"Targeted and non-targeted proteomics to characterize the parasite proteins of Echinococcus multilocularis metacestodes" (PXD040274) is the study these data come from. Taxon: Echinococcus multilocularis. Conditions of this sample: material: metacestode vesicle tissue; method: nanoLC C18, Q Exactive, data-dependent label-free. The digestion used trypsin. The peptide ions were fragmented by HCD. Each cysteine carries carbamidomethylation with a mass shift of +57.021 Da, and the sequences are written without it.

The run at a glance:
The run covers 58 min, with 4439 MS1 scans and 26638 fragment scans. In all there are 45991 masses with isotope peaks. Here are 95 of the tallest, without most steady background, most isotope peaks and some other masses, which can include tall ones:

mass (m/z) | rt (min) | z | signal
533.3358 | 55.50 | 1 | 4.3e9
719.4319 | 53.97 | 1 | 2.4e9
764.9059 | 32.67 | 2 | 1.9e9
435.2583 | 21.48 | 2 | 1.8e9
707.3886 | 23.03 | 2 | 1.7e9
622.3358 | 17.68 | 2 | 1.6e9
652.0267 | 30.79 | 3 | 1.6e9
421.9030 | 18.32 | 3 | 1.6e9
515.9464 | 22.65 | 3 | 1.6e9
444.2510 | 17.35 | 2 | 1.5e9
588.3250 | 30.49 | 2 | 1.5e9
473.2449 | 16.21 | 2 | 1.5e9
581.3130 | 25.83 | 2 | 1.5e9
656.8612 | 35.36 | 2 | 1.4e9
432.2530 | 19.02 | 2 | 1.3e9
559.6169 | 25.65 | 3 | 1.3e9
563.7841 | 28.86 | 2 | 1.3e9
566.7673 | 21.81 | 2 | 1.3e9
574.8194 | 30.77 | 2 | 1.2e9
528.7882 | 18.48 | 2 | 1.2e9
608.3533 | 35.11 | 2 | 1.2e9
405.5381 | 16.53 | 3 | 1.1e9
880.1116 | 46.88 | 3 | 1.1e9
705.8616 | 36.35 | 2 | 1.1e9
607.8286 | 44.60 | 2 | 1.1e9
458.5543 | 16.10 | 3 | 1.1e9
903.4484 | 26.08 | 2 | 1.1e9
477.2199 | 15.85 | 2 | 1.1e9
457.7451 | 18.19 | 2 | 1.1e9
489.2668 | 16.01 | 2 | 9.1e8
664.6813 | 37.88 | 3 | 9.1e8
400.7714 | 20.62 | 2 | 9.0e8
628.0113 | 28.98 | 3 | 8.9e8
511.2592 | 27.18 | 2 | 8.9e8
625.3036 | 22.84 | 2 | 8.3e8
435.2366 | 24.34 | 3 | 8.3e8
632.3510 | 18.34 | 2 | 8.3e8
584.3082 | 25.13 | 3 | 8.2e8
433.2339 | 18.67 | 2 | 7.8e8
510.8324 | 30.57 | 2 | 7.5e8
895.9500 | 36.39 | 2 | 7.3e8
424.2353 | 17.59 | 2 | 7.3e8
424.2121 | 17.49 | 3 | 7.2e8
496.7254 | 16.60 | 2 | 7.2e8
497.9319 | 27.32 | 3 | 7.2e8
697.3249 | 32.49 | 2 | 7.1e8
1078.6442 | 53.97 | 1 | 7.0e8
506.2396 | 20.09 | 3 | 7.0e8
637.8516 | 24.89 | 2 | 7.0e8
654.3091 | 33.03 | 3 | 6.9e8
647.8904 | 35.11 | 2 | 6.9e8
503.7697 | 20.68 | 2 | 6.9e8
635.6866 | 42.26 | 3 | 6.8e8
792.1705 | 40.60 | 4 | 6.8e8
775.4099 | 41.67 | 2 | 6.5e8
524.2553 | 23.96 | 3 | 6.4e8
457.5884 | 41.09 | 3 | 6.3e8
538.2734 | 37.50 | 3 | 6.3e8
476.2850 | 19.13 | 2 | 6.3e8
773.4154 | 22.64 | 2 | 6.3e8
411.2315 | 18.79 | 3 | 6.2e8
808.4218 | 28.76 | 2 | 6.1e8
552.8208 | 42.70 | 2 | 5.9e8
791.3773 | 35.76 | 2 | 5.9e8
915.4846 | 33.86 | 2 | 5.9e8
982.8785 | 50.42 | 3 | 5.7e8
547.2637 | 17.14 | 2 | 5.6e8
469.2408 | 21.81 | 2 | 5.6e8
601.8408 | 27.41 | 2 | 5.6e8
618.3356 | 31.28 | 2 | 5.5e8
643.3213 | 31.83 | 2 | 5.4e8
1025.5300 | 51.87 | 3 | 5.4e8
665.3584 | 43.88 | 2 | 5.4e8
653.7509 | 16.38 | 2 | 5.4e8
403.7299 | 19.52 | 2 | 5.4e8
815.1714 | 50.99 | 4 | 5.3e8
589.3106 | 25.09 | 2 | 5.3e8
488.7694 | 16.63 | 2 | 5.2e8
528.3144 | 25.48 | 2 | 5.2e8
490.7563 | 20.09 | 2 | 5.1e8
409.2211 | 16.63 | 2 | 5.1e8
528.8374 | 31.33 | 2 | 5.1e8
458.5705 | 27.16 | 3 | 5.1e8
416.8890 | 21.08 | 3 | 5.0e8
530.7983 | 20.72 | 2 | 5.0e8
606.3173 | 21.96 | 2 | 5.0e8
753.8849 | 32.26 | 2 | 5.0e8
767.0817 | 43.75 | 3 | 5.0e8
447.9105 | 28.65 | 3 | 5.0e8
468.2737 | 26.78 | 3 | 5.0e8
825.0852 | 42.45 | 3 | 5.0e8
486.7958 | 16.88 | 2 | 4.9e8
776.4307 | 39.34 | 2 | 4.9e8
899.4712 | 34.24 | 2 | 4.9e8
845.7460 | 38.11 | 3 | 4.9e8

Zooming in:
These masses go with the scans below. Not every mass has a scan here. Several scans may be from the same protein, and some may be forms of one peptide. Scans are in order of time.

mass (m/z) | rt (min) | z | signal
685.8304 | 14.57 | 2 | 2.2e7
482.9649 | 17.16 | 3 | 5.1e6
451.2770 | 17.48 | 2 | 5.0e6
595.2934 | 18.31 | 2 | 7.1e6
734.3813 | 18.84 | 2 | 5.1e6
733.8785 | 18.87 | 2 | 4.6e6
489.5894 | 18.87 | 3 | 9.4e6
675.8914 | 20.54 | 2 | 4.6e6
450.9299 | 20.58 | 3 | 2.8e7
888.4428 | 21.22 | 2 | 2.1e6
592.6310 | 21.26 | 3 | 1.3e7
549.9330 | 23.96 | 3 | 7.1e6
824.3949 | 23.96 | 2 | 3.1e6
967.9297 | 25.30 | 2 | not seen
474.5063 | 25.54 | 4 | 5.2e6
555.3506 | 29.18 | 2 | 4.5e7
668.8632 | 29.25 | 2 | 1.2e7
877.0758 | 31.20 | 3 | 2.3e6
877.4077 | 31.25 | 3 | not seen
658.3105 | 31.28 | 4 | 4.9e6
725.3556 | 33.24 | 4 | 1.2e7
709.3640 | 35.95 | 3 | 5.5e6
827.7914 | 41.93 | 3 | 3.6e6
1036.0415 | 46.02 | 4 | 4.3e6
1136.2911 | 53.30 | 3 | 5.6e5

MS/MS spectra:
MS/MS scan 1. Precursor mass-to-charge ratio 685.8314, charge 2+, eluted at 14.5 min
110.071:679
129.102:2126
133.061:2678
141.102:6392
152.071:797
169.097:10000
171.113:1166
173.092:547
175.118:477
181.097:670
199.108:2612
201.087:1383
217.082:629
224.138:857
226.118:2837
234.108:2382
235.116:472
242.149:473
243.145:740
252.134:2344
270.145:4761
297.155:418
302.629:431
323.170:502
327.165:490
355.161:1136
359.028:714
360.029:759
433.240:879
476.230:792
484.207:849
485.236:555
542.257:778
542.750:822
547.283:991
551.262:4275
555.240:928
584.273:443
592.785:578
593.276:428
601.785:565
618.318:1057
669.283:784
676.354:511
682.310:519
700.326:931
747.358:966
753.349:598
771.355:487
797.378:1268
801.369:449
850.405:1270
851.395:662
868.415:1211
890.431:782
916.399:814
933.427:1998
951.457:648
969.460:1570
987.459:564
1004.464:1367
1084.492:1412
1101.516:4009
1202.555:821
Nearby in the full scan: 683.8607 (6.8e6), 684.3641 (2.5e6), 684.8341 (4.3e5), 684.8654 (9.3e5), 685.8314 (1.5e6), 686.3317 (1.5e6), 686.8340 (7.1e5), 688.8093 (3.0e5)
Fragment ions:
133.06	y1 +N
234.11	y2 +T
433.24	y4 +KA
547.28	y5 +N
618.32	y6 +A
747.36	y7 +E
933.43	y9 +GE
1004.46	y10 +A
1101.52	y11 +P
551.26	y11^2
1202.56	y12 +T
601.79	y12^2
169.10	b2 +AP
270.15	b3 +T
217.08	y2-17
916.40	y9-17
1084.49	y11-17
542.26	y11-18^2
542.75	y11-17^2
592.79	y12-18^2
593.28	y12-17^2
252.13	b3-18
141.10	a2
242.15	a3
171.11	int PT-28
173.09	int AT
181.10	int PT-18
199.11	int PT
201.09	int EA
226.12	int PAG
243.15	int NK
327.17	int TPAG
355.16	int PAGE
555.24	int PAGEEA
Likeliest peptide: APTPAGEEANKATN
P(correct): 0.99

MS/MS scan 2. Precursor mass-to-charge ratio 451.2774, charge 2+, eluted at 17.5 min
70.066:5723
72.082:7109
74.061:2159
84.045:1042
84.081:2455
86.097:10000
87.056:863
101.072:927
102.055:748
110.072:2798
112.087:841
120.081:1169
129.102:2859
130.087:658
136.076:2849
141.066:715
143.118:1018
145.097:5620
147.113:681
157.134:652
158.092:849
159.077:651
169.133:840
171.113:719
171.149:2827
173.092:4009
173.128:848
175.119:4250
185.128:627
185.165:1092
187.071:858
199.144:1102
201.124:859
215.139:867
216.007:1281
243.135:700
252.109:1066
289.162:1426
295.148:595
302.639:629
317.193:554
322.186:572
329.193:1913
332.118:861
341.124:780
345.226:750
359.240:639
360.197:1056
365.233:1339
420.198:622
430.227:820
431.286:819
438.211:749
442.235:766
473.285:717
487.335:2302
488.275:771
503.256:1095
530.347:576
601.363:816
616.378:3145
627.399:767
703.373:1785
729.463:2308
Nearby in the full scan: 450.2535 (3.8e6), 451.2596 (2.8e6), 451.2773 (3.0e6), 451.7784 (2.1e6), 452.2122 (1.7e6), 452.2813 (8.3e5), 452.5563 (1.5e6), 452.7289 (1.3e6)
Fragment ions:
147.11	y1 +K
487.34	y4 +ALR
616.38	y5 +E
729.46	y6 +L
365.23	y6^2
173.09	b2 +TA
129.10	y1-18
130.09	y1-17
74.06	a1
145.10	a2
84.05	imm. E-18
84.08	imm. K-17
86.10	imm. L/I
102.06	imm. E
112.09	imm. R-17
Likeliest peptide: TALEALRK
P(correct): 0.99

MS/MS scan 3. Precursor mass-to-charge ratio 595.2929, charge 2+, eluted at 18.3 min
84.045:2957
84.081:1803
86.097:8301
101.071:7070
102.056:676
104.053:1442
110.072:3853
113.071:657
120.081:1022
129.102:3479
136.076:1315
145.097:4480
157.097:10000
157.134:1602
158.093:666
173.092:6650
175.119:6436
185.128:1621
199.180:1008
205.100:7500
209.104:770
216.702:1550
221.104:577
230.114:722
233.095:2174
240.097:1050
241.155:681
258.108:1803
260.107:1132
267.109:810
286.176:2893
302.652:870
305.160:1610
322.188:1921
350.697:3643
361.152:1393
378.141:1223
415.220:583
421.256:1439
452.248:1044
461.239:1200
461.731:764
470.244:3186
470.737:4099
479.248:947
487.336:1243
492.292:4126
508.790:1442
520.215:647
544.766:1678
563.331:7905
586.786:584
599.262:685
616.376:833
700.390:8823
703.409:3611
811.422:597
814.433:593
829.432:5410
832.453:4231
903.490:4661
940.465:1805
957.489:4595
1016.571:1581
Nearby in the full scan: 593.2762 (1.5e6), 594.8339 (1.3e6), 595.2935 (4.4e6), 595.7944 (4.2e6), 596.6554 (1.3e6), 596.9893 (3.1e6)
Fragment ions:
175.12	y1 +R
322.19	y2 +F
421.26	y3 +V
492.29	y4 +A
563.33	y5 +A
700.39	y6 +H
350.70	y6^2
829.43	y7 +E
415.22	y7^2
957.49	y8 +Q
479.25	y8^2
544.77	y9^2 +M
233.10	b2 +TM
361.15	b3 +Q
158.09	y1-17
305.16	y2-17
811.42	y7-18
940.47	y8-17
470.24	y8-18^2
470.74	y8-17^2
205.10	a2
209.10	int HA
230.11	int QE-28
240.10	int QE-18
258.11	int QE
260.11	int MQ
267.11	int EH
84.05	imm. E-18
101.07	imm. Q
102.06	imm. E
104.05	imm. M
110.07	imm. H
120.08	imm. F
Likeliest peptide: TMQEHAAVFR
P(correct): 0.99
Probable co-eluting peptide: TALAESEALKR (2+, m/z 594.83): b2 173.09, b3 286.18, y4 487.34, y5 616.38, y6 703.41, y7 832.45, y8 903.49, y9 1016.57

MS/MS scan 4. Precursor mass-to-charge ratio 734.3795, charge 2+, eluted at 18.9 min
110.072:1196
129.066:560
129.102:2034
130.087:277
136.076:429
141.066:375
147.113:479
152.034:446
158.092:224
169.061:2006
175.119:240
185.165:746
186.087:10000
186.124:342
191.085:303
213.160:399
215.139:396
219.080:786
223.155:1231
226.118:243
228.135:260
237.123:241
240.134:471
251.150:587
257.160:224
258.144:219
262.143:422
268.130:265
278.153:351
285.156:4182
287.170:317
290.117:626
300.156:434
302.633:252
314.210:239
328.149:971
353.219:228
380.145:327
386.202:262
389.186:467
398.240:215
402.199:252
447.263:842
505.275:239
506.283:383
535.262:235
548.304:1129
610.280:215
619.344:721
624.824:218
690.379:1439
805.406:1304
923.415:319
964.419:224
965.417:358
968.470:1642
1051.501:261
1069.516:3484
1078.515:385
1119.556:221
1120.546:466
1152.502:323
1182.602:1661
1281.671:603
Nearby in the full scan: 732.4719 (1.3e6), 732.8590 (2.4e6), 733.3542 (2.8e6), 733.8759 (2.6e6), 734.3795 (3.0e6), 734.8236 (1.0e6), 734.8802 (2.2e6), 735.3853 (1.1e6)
Fragment ions:
147.11	y1 +K
262.14	y2 +D
548.30	y5 +TGK
619.34	y6 +A
690.38	y7 +A
805.41	y8 +D
968.47	y9 +Y
1069.52	y10 +T
535.26	y10^2
1182.60	y11 +I
1281.67	y12 +V
186.09	b2 +GQ
285.16	b3 +V
398.24	b4 +I
129.10	y1-18
130.09	y1-17
1051.50	y10-18
169.06	b2-17
268.13	b3-17
158.09	a2
257.16	a3
185.17	int VI-28
186.12	int GK
213.16	int VI
215.14	int IT
228.14	int QV
287.17	int TGK
314.21	int VIT
380.15	int TYD
402.20	int TGKD
136.08	imm. Y
Likeliest peptide: GQVITYDAATGKDK via the M+1 peak
P(correct): 0.99

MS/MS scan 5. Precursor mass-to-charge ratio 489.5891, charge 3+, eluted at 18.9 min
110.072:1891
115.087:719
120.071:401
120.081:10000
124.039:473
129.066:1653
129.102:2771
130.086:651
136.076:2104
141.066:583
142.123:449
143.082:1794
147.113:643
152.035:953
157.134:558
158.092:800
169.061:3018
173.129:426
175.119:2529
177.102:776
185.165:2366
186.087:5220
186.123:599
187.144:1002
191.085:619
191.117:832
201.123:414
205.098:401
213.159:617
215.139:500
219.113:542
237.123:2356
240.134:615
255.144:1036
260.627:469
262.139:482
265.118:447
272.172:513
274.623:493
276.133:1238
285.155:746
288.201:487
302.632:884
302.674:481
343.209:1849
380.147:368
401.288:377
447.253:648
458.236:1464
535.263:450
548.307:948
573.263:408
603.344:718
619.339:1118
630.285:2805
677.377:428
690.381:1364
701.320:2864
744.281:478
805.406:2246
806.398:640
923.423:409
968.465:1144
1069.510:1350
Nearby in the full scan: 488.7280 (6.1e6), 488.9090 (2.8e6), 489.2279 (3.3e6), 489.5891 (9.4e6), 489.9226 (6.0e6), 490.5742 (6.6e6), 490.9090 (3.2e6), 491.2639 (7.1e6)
Fragment ions:
147.11	y1 +K
262.14	y2 +D
447.25	y4 +GK
548.31	y5 +T
619.34	y6 +A
690.38	y7 +A
805.41	y8 +D
968.47	y9 +Y
1069.51	y10 +T
535.26	y10^2
186.09	b2 +GQ
285.16	b3 +V
129.10	y1-18
130.09	y1-17
169.06	b2-17
158.09	a2
380.15	int TYD
136.08	imm. Y
Likeliest peptide: GQVITYDAATGKDK
P(correct): 0.99

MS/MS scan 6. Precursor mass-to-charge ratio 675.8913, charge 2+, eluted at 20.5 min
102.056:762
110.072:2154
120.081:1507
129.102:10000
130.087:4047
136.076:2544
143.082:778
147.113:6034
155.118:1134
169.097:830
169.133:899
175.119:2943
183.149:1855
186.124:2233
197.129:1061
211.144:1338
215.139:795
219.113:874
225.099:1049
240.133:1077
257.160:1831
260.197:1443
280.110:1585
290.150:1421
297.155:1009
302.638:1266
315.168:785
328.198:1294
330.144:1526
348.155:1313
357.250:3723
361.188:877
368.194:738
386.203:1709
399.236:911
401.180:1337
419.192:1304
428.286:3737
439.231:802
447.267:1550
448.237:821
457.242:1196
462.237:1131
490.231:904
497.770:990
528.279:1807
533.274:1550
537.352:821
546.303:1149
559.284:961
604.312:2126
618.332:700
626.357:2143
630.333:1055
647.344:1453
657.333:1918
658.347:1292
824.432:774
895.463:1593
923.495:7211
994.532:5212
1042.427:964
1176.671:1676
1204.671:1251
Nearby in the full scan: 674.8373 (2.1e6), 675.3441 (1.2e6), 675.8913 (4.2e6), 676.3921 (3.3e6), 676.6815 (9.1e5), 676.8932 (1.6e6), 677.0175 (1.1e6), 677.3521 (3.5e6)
Fragment ions:
147.11	y1 +K
260.20	y2 +L
357.25	y3 +P
428.29	y4 +A
626.36	y12^2
197.13	b2 +VP
537.35	b5 +LAR
923.50	b9
994.53	b10 +A
497.77	b10^2
1204.67	b12 +PL
129.10	y1-18
130.09	y1-17
169.13	a2
1176.67	a12
Likeliest peptide: VPLARPSSDAPLK
P(correct): 0.99

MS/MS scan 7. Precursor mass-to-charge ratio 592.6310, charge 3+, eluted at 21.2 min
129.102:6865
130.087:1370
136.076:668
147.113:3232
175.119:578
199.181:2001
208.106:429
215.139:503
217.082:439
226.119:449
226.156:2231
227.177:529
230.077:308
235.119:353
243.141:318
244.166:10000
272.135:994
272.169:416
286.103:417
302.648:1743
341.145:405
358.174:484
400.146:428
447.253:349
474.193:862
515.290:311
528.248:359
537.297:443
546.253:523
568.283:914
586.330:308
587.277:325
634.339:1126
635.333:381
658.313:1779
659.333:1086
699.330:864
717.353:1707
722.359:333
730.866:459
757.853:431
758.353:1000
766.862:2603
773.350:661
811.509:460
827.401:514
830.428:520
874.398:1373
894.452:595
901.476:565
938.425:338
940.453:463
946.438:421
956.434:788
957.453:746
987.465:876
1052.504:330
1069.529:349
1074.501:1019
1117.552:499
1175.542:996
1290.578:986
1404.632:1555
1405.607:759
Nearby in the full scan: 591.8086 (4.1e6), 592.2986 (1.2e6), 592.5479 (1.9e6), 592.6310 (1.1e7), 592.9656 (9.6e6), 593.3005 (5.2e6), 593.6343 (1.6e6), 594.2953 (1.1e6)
Fragment ions:
147.11	y1 +K
244.17	y2 +P
515.29	y4 +RD
717.35	y6 +SD
830.43	y7 +I
901.48	y8 +A
1117.55	y10 +TD
243.14	b2 +KN
358.17	b3 +D
546.25	b5 +TS
659.33	b6 +I
946.44	b9 +TDA
766.86	b14^2
129.10	y1-18
130.09	y1-17
226.16	y2-18
699.33	y6-18
226.12	b2-17
341.15	b3-17
528.25	b5-18
757.85	b14-18^2
758.35	b14-17^2
215.14	int IT
217.08	int DT
230.08	int ND
272.14	int DR
474.19	int SDRD
Likeliest peptide: KNDTSITDAISDRDPK
P(correct): 0.99

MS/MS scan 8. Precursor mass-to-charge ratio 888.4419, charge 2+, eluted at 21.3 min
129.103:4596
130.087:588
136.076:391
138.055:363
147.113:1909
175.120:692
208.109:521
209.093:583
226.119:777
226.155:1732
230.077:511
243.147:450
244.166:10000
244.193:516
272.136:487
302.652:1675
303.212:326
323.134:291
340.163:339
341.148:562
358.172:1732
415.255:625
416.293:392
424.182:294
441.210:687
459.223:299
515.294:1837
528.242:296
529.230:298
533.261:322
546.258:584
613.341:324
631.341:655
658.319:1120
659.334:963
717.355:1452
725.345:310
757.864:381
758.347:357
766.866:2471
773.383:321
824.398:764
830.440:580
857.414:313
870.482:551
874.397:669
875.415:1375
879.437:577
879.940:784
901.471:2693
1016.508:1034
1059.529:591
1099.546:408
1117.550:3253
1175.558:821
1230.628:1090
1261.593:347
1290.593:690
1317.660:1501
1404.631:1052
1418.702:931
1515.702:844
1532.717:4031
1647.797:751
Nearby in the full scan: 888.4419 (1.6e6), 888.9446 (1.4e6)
The same neutral mass as scan 7, in a different charge state and at about the same time. The peaks in common include that scan's b14^2, y1, y2, y4, y6, y7, y8 and y10.
Fragment ions:
147.11	y1 +K
244.17	y2 +P
515.29	y4 +RD
717.36	y6 +SD
830.44	y7 +I
901.47	y8 +A
1016.51	y9 +D
1117.55	y10 +T
1230.63	y11 +I
1317.66	y12 +S
1418.70	y13 +T
1647.80	y15 +ND
824.40	y15^2
243.15	b2 +KN
358.17	b3 +D
459.22	b4 +T
546.26	b5 +S
659.33	b6 +I
875.42	b8 +TD
1059.53	b10 +AI
1261.59	b12 +SD
1532.72	b14 +RD
766.87	b14^2
129.10	y1-18
130.09	y1-17
226.16	y2-18
1099.55	y10-18
226.12	b2-17
340.16	b3-18
341.15	b3-17
441.21	b4-18
528.24	b5-18
529.23	b5-17
857.41	b8-18
1515.70	b14-17
757.86	b14-18^2
758.35	b14-17^2
631.34	a6
879.44	precursor-18^2
879.94	precursor-17^2
230.08	int ND
272.14	int DR
Likeliest peptide: KNDTSITDAISDRDPK
P(correct): 0.99

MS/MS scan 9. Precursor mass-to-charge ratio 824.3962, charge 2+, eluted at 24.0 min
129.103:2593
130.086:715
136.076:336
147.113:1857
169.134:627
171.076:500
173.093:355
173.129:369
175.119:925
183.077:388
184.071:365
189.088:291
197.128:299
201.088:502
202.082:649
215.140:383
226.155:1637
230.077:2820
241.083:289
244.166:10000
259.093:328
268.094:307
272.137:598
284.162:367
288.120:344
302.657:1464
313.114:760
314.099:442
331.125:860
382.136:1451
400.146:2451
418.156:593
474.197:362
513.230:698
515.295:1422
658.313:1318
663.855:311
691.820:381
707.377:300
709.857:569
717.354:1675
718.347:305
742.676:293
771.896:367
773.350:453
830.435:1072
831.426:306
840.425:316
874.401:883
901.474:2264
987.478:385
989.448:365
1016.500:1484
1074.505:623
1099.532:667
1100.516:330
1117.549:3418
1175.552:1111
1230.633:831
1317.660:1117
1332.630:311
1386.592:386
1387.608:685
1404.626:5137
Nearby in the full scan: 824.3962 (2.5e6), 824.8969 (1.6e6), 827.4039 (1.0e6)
Compared with scan 8, the neutral mass is about 128.09 Da lighter. Recurring here: that scan's y4, y6, y7, y8, y9, y10, y11 and y12. Moved by the same mass: that scan's b3 to 230.08 (b2 here), b4 to 331.13 (b3 here), b5 to 418.16 (b4 here), b14 to 1404.63 (b13 here).
Fragment ions:
147.11	y1 +K
244.17	y2 +P
515.30	y4 +RD
717.35	y6 +SD
830.44	y7 +I
901.47	y8 +A
1016.50	y9 +D
1117.55	y10 +T
1230.63	y11 +I
1317.66	y12 +S
709.86	y13^2 +T
230.08	b2 +ND
331.13	b3 +T
418.16	b4 +S
1404.63	b13
129.10	y1-18
130.09	y1-17
226.16	y2-18
1099.53	y10-18
1100.52	y10-17
313.11	b3-18
314.10	b3-17
400.15	b4-18
513.23	b5-18
1387.61	b13-17
202.08	a2
171.08	int TS-18
189.09	int TS
197.13	int IT-18
215.14	int IT
272.14	int DR
288.12	int TDA
474.20	int SDRD
Likeliest peptide: NDTSITDAISDRDPK
P(correct): 0.99

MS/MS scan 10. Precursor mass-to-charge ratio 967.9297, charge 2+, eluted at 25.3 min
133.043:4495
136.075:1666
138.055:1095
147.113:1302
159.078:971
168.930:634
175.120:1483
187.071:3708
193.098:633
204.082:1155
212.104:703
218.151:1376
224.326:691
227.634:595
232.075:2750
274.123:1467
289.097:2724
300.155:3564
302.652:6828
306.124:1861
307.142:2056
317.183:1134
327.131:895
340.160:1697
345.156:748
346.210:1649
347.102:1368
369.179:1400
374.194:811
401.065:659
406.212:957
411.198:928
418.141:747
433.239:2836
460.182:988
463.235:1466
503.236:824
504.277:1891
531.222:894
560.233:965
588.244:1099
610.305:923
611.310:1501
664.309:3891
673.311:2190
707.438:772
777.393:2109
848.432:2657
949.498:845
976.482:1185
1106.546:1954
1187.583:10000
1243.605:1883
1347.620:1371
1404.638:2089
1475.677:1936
Fragment ions:
147.11	y1 +K
218.15	y2 +A
346.21	y4 +GA
433.24	y5 +S
504.28	y6 +A
664.31	y7 +C
777.39	y8 +L
848.43	y9 +A
976.48	y10 +Q
1187.58	y12 +PN
1347.62	y13 +C
1404.64	y14 +G
1475.68	y15 +A
187.07	b2 +DA
300.16	b3 +L
460.18	b4 +C
531.22	b5 +A
588.24	b6 +G
159.08	a2
204.08	int CA-28
212.10	int PN
232.08	int CA
274.12	int LC
289.10	int CAG
340.16	int PNQ
411.20	int PNQA
133.04	imm. C(cam)
Likeliest peptide: DALCAGCPNQALCASGAAK
P(correct): 0.99

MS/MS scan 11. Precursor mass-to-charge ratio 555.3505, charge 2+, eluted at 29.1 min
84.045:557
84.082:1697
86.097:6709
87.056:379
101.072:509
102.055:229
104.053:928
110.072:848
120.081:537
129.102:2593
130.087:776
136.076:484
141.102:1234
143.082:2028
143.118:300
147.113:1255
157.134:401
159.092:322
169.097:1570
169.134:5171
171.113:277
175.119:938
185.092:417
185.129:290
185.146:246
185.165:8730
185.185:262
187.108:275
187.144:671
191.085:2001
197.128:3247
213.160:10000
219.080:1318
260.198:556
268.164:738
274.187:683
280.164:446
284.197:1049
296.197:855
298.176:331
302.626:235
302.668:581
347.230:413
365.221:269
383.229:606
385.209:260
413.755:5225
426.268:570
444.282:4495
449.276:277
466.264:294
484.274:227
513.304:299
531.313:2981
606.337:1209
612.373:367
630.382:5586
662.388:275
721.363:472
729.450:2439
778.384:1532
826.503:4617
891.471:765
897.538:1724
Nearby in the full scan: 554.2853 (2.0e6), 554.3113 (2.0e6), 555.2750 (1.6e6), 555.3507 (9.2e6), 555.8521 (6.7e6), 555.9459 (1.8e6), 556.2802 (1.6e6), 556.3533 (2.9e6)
Fragment ions:
147.11	y1 +K
260.20	y2 +L
347.23	y3 +S
444.28	y4 +P
531.31	y5 +S
630.38	y6 +V
729.45	y7 +V
826.50	y8 +P
413.76	y8^2
897.54	y9 +A
449.28	y9^2
213.16	b2 +VL
284.20	b3 +A
129.10	y1-18
130.09	y1-17
426.27	y4-18
513.30	y5-18
612.37	y6-18
185.17	a2
141.10	int AP-28
157.13	int LA-28
169.10	int AP
169.13	int PV-28
185.09	int SP
185.13	int LA
187.11	int VS
197.13	int PV
268.16	int APV
280.16	int PSL-18
296.20	int PVV
298.18	int PSL
383.23	int PVVS
385.21	int SPSL
84.08	imm. K-17
86.10	imm. L/I
Likeliest peptide: VLAPVVSPSLK
P(correct): 0.99

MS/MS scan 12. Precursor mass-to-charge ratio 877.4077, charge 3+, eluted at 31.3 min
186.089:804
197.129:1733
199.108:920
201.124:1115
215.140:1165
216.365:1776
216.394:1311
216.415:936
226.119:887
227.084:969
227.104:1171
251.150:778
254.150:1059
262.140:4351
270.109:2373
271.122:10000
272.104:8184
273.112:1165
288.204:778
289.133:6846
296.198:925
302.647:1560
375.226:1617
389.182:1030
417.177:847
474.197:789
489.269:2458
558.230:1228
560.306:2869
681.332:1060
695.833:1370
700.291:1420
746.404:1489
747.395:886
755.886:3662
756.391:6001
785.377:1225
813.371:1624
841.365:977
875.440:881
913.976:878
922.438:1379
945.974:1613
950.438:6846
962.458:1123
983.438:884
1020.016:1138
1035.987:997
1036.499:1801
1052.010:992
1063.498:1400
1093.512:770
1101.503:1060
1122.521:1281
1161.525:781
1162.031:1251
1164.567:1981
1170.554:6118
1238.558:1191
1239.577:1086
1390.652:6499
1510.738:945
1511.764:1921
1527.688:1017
Fragment ions:
262.14	y2 +DK
375.23	y3 +I
489.27	y4 +N
560.31	y5 +A
746.40	y7 +SV
875.44	y8 +E
1063.50	y10 +GM
1164.57	y11 +T
1390.65	y13 +PE
695.83	y13^2
1527.69	y14 +H
962.46	y18^2
1035.99	y19^2 +F
1093.51	y20^2 +D
1170.55	y22^2 +PG
289.13	b2 +CK
558.23	b5 +PGD
1101.50	b10
1238.56	b11 +H
1161.53	y22-18^2
1162.03	y22-17^2
271.12	b2-18
272.10	b2-17
841.37	b8-18
186.09	int AN
199.11	int PE-28
227.10	int PE
251.15	int LH
270.11	int PGD
417.18	int PGDF
474.20	int PGDFG
Likeliest peptide: CKPGDFGPELHPETGMESVANIDK via the M+2 peak
P(correct): 0.99

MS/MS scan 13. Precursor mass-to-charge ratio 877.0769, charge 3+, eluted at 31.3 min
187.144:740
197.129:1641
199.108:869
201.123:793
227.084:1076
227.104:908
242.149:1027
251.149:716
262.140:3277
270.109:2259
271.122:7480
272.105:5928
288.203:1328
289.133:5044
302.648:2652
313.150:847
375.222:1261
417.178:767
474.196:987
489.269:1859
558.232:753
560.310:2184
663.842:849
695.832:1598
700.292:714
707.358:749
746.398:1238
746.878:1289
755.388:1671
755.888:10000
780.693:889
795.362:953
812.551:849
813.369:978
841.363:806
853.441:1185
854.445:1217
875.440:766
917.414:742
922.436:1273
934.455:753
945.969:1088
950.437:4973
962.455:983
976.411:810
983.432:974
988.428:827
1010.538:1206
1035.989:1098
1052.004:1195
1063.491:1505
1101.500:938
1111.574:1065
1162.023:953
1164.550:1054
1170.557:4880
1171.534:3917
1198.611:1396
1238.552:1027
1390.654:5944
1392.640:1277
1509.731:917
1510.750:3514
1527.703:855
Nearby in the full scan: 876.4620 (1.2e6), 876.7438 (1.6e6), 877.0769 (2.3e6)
Fragment ions:
262.14	y2 +DK
375.22	y3 +I
489.27	y4 +N
560.31	y5 +A
746.40	y7 +SV
875.44	y8 +E
1063.49	y10 +GM
1164.55	y11 +T
1390.65	y13 +PE
695.83	y13^2
1527.70	y14 +H
962.46	y18^2
1035.99	y19^2 +F
1170.56	y22^2 +PGD
780.69	y22^3
289.13	b2 +CK
558.23	b5 +PGD
988.43	b9
1101.50	b10 +L
1238.55	b11 +H
1162.02	y22-17^2
271.12	b2-18
272.11	b2-17
841.36	b8-18
976.41	b18-18^2
251.15	int LH
270.11	int PGD
417.18	int PGDF
474.20	int PGDFG
Likeliest peptide: CKPGDFGPELHPETGMESVANIDK via the M+1 peak
P(correct): 0.99

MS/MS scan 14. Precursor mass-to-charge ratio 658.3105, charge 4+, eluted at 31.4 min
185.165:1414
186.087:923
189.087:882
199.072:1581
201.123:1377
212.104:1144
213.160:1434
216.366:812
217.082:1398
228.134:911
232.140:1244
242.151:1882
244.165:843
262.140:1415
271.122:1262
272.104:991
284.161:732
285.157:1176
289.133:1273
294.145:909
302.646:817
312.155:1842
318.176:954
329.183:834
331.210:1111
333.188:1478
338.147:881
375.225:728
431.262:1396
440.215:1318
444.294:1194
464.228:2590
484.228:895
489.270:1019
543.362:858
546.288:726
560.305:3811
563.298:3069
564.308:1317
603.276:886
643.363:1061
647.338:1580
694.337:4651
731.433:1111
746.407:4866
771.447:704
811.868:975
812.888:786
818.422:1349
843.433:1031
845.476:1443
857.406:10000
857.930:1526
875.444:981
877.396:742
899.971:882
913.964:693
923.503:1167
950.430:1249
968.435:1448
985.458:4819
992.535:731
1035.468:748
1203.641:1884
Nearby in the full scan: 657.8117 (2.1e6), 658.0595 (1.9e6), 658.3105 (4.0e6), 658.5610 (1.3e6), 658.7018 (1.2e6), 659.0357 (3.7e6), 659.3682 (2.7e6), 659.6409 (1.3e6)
Fragment ions:
262.14	y2 +DK
375.23	y3 +I
489.27	y4 +N
560.31	y5 +A
746.41	y7 +SV
875.44	y8 +E
289.13	b2 +CK
811.87	b15^2
877.40	b16^2 +M
271.12	b2-18
272.10	b2-17
Likeliest peptide: CKPGDFGPELHPETGMESVANIDK via the M+2 peak
P(correct): 0.90

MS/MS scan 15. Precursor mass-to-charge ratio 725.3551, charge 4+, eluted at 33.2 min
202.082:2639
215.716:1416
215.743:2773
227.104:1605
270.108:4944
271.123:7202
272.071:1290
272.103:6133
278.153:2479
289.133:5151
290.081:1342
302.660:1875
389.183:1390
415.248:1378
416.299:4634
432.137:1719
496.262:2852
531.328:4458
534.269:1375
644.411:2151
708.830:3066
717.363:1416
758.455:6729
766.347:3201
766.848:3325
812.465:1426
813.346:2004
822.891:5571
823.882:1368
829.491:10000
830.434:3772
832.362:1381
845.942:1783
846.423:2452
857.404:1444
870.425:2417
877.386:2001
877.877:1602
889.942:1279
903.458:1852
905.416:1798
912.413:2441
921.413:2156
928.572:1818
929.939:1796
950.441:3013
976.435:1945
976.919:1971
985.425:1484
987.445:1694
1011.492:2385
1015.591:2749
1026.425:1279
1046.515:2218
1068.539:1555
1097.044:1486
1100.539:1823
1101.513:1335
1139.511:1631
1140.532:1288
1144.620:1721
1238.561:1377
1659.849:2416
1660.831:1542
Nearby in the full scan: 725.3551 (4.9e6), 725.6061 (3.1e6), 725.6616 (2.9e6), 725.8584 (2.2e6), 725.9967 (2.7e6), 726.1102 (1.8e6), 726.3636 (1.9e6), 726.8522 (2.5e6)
Fragment ions:
416.30	y3 +KLR
531.33	y4 +D
644.41	y5 +I
758.46	y6 +N
829.49	y7 +A
415.25	y7^2
928.57	y8 +V
1015.59	y9 +S
1144.62	y10 +E
717.36	y13^2 +TGM
1659.85	y15 +PE
830.43	y15^2
1068.54	y19^2
1097.04	y20^2 +G
870.43	y24^3
289.13	b2 +CK
1101.51	b10
1238.56	b11 +H
877.39	b16^2
985.43	b18^2 +ES
812.47	y7-17
889.94	y16-18^2
1011.49	y18-17^2
271.12	b2-18
272.10	b2-17
976.44	b18-18^2
976.92	b18-17^2
227.10	int PE
270.11	int PGD
Likeliest peptide: CKPGDFGPELHPETGMESVANIDKLR via the M+1 peak
P(correct): 0.99

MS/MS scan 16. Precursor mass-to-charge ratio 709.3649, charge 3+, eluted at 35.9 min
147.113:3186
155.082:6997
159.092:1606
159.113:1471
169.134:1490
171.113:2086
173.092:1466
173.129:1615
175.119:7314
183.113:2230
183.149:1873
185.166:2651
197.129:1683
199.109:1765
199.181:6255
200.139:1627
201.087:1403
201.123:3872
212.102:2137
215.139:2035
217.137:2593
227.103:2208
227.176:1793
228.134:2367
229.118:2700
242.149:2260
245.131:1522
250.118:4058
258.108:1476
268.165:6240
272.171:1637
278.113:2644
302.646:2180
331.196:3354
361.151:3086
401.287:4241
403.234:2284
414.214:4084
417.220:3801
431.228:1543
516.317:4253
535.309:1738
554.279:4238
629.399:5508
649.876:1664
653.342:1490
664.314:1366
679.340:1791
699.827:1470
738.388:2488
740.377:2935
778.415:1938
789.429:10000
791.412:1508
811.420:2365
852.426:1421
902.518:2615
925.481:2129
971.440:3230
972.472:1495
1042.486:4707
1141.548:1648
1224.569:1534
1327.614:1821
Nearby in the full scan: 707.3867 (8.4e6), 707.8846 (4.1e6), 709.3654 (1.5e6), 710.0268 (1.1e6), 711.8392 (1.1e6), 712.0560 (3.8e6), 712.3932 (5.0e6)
Fragment ions:
175.12	y1 +R
417.22	y4 +GAN
554.28	y5 +H
653.34	y6 +V
740.38	y7 +S
811.42	y8 +A
971.44	y9 +C
1042.49	y10 +A
1141.55	y11 +V
1327.61	y13 +GE
664.31	y13^2
699.83	y14^2 +A
227.18	b2 +II
199.18	a2
258.11	int AGE
268.17	int IPG
431.23	int PGLY
Likeliest peptide: IIPGLYAAGEVACASVHGANR
P(correct): 0.99

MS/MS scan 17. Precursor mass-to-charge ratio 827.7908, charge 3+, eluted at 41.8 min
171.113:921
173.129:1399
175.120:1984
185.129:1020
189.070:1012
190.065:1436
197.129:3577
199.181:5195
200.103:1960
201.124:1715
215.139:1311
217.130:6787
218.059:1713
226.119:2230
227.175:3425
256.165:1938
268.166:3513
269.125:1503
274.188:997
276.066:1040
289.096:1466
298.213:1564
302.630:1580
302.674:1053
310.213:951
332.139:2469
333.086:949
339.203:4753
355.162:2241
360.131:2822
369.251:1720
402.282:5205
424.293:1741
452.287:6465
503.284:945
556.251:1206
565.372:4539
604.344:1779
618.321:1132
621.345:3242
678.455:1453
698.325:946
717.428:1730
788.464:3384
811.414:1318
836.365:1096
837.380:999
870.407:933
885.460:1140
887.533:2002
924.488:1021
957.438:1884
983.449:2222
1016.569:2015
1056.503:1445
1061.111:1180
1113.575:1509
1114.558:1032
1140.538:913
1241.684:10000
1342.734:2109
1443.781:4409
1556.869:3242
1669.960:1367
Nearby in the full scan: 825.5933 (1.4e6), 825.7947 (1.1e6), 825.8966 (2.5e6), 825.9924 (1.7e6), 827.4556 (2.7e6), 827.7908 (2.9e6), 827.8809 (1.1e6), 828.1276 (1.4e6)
Fragment ions:
402.28	y3 +VRK
604.34	y5 +SD
302.67	y5^2
717.43	y6 +L
788.46	y7 +A
887.53	y8 +V
1016.57	y9 +E
1241.68	y11 +PQ
621.35	y11^2
1342.73	y12 +T
1443.78	y13 +T
1556.87	y14 +I
1669.96	y15 +I
1061.11	y20^2
200.10	b3 +AAG
360.13	b4 +C
556.25	b6 +PV
698.33	b8 +AA
811.41	b9 +L
924.49	b10 +I
332.14	a4
256.17	int AAL
268.17	int PVA
289.10	int AGC
298.21	int ALI
339.20	int PVAA
355.16	int PQE
369.25	int AALI
452.29	int PVAAL
565.37	int PVAALI
Likeliest peptide: AAGCPVAALIITTPQEVALSDVRK via the M+1 peak
P(correct): 0.99

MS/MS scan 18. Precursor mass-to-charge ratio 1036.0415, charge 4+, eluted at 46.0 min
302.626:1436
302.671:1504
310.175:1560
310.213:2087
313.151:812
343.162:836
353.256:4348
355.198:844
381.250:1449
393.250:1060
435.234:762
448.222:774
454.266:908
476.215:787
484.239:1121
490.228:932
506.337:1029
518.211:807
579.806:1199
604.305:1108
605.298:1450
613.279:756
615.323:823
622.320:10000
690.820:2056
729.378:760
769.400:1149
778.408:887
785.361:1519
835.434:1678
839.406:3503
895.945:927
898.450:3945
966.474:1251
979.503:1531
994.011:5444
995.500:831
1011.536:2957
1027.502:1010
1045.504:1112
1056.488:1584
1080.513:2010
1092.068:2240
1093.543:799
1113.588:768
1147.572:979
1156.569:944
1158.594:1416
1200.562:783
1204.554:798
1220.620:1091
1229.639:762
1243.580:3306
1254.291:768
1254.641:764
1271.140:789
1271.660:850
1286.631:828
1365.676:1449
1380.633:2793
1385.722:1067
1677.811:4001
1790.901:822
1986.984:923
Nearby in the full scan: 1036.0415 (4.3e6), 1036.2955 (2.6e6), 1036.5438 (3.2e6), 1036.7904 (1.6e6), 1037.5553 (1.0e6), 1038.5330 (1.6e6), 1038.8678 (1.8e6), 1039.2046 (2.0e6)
Fragment ions:
310.18	y2 +YK
622.32	y5 +PTN
778.41	y7 +GV
835.43	y8 +G
966.47	y9 +M
1080.51	y10 +N
1243.58	y11 +Y
1380.63	y12 +H
690.82	y12^2
1677.81	y15 +PTV
839.41	y15^2
1790.90	y16 +L
895.95	y16^2
1986.98	y18 +PV
994.01	y18^2
1092.07	y20^2 +PV
1156.57	y21^2 +E
1220.62	y22^2 +K
1271.14	y23^2 +T
381.25	b4
769.40	b8
898.45	b9 +E
1011.54	b10 +I
1158.59	b11 +F
1229.64	b12 +A
1385.72	b14 +GV
979.50	b19^2
604.31	y5-18
605.30	y5-17
613.28	y11-18^2
1147.57	y21-18^2
353.26	a4
310.21	int PVL
313.15	int PTN
343.16	int AGVD
355.20	int KEP
393.25	int PVPV
435.23	int PTVH
454.27	int KEPV
476.22	int PTNY
484.24	int PGISE
506.34	int PVPVL
Likeliest peptide: LPGISETAEIFAGVDVTKEPVPVLPTVHYNMGGVPTNYK via the M+1 peak
P(correct): 0.99

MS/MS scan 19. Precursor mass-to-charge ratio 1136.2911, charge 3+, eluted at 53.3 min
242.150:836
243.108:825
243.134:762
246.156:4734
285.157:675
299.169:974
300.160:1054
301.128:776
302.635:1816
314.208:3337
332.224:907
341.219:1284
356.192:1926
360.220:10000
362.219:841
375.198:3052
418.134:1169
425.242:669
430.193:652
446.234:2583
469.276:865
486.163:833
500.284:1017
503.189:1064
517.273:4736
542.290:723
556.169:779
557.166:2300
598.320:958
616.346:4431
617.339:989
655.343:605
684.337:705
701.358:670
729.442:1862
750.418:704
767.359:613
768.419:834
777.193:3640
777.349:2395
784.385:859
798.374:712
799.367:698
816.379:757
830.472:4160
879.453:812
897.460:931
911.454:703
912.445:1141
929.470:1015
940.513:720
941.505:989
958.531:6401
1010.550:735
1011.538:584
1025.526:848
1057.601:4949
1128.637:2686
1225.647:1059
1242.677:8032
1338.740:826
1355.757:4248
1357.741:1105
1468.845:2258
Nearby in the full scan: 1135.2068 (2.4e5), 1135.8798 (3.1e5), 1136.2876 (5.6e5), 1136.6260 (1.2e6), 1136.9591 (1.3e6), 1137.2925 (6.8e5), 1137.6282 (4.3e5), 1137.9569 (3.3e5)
Fragment ions:
246.16	y2 +AR
375.20	y3 +E
446.23	y4 +A
517.27	y5 +A
616.35	y6 +V
830.47	y8 +TI
958.53	y9 +Q
1057.60	y10 +V
1128.64	y11 +A
1242.68	y12 +N
1355.76	y13 +I
1468.85	y14 +L
314.21	b3 +SLI
500.28	b4 +W
701.36	b6 +NS
816.38	b7 +D
929.47	b8 +L
598.32	y6-18
300.16	y6-17^2
940.51	y9-18
941.51	y9-17
1225.65	y12-17
1338.74	y13-17
684.34	b6-17
798.37	b7-18
799.37	b7-17
911.45	b8-18
912.45	b8-17
1025.53	b9-17
242.15	int LQ
243.11	int QN
243.13	int IE
285.16	int NAV
299.17	int INA
301.13	int WN
341.22	int NLL
356.19	int LQN
430.19	int NSDL
469.28	int LQNL
503.19	int WNSD
Likeliest peptide: SLIWNSDLIEGLELQNLLINAVQTIVAAEAR
P(correct): 0.99

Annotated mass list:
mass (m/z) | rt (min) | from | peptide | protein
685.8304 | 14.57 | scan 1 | APTPAGEEANKATN | Cysteine and histidine rich domain containing protein (A0A068YMN5)
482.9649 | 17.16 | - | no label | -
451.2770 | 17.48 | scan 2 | TALEALRK | Cysteine and histidine rich domain containing protein (A0A068YMN5)
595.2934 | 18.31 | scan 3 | TMQEHAAVFR | Succinate dehydrogenase [ubiquinone] flavoprotein subunit, mitochondrial (A0A068Y498)
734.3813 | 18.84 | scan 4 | GQVITYDAATGKDK via the M+1 peak | Succinate dehydrogenase [ubiquinone] flavoprotein subunit, mitochondrial (A0A068Y498)
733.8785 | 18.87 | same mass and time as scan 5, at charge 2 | GQVITYDAATGKDK | Succinate dehydrogenase [ubiquinone] flavoprotein subunit, mitochondrial (A0A068Y498)
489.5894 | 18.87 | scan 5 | GQVITYDAATGKDK | Succinate dehydrogenase [ubiquinone] flavoprotein subunit, mitochondrial (A0A068Y498)
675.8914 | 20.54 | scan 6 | VPLARPSSDAPLK | Cysteine and histidine rich domain containing protein (A0A068YMN5)
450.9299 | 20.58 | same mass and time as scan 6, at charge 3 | VPLARPSSDAPLK | Cysteine and histidine rich domain containing protein (A0A068YMN5)
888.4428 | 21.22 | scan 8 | KNDTSITDAISDRDPK | Cysteine and histidine rich domain containing protein (A0A068YMN5)
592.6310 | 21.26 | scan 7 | KNDTSITDAISDRDPK | Cysteine and histidine rich domain containing protein (A0A068YMN5)
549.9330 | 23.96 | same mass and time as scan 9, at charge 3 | NDTSITDAISDRDPK | Cysteine and histidine rich domain containing protein (A0A068YMN5)
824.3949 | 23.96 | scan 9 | NDTSITDAISDRDPK | Cysteine and histidine rich domain containing protein (A0A068YMN5)
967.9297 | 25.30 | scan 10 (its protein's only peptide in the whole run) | DALCAGCPNQALCASGAAK | Cytosolic Fe S cluster assembly factor nubp1 (A0A087VX72) (rests on one peptide)
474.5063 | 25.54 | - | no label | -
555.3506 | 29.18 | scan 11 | VLAPVVSPSLK | Cysteine and histidine rich domain containing protein (A0A068YMN5)
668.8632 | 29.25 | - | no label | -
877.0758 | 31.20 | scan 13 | CKPGDFGPELHPETGMESVANIDK via the M+1 peak | Succinate dehydrogenase [ubiquinone] flavoprotein subunit, mitochondrial (A0A068Y498)
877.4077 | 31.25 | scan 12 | CKPGDFGPELHPETGMESVANIDK via the M+2 peak | Succinate dehydrogenase [ubiquinone] flavoprotein subunit, mitochondrial (A0A068Y498)
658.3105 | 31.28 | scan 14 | CKPGDFGPELHPETGMESVANIDK via the M+2 peak | Succinate dehydrogenase [ubiquinone] flavoprotein subunit, mitochondrial (A0A068Y498)
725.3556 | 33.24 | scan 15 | CKPGDFGPELHPETGMESVANIDKLR via the M+1 peak | Succinate dehydrogenase [ubiquinone] flavoprotein subunit, mitochondrial (A0A068Y498)
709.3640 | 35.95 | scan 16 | IIPGLYAAGEVACASVHGANR | Succinate dehydrogenase [ubiquinone] flavoprotein subunit, mitochondrial (A0A068Y498)
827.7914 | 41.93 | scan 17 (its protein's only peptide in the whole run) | AAGCPVAALIITTPQEVALSDVRK via the M+1 peak | Cytosolic Fe S cluster assembly factor nubp1 (A0A087VX72) (rests on one peptide)
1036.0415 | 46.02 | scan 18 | LPGISETAEIFAGVDVTKEPVPVLPTVHYNMGGVPTNYK via the M+1 peak | Succinate dehydrogenase [ubiquinone] flavoprotein subunit, mitochondrial (A0A068Y498)
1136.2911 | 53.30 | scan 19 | SLIWNSDLIEGLELQNLLINAVQTIVAAEAR | Succinate dehydrogenase [ubiquinone] flavoprotein subunit, mitochondrial (A0A068Y498)

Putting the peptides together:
- Scans 1, 2, 6, 7, 8, 9 and 11: 6 peptides of Cysteine and histidine rich domain containing protein (EmuJ_001118900, A0A068YMN5). These scans cover residues 98-144 and 259-272 of its 272 residues.
- Scans 3, 4, 5, 12, 13, 14, 15, 16, 18 and 19: 7 peptides of Succinate dehydrogenase [ubiquinone] flavoprotein subunit, mitochondrial (EmuJ_000422600, A0A068Y498). These scans cover residues 374-447, 471-496, 514-523 and 552-582 of its 661 residues.
- Scans 10 and 17: 2 peptides of Cytosolic Fe S cluster assembly factor nubp1 (EmuJ_000061000, A0A087VX72). These scans cover residues 51-69 and 236-259 of its 357 residues.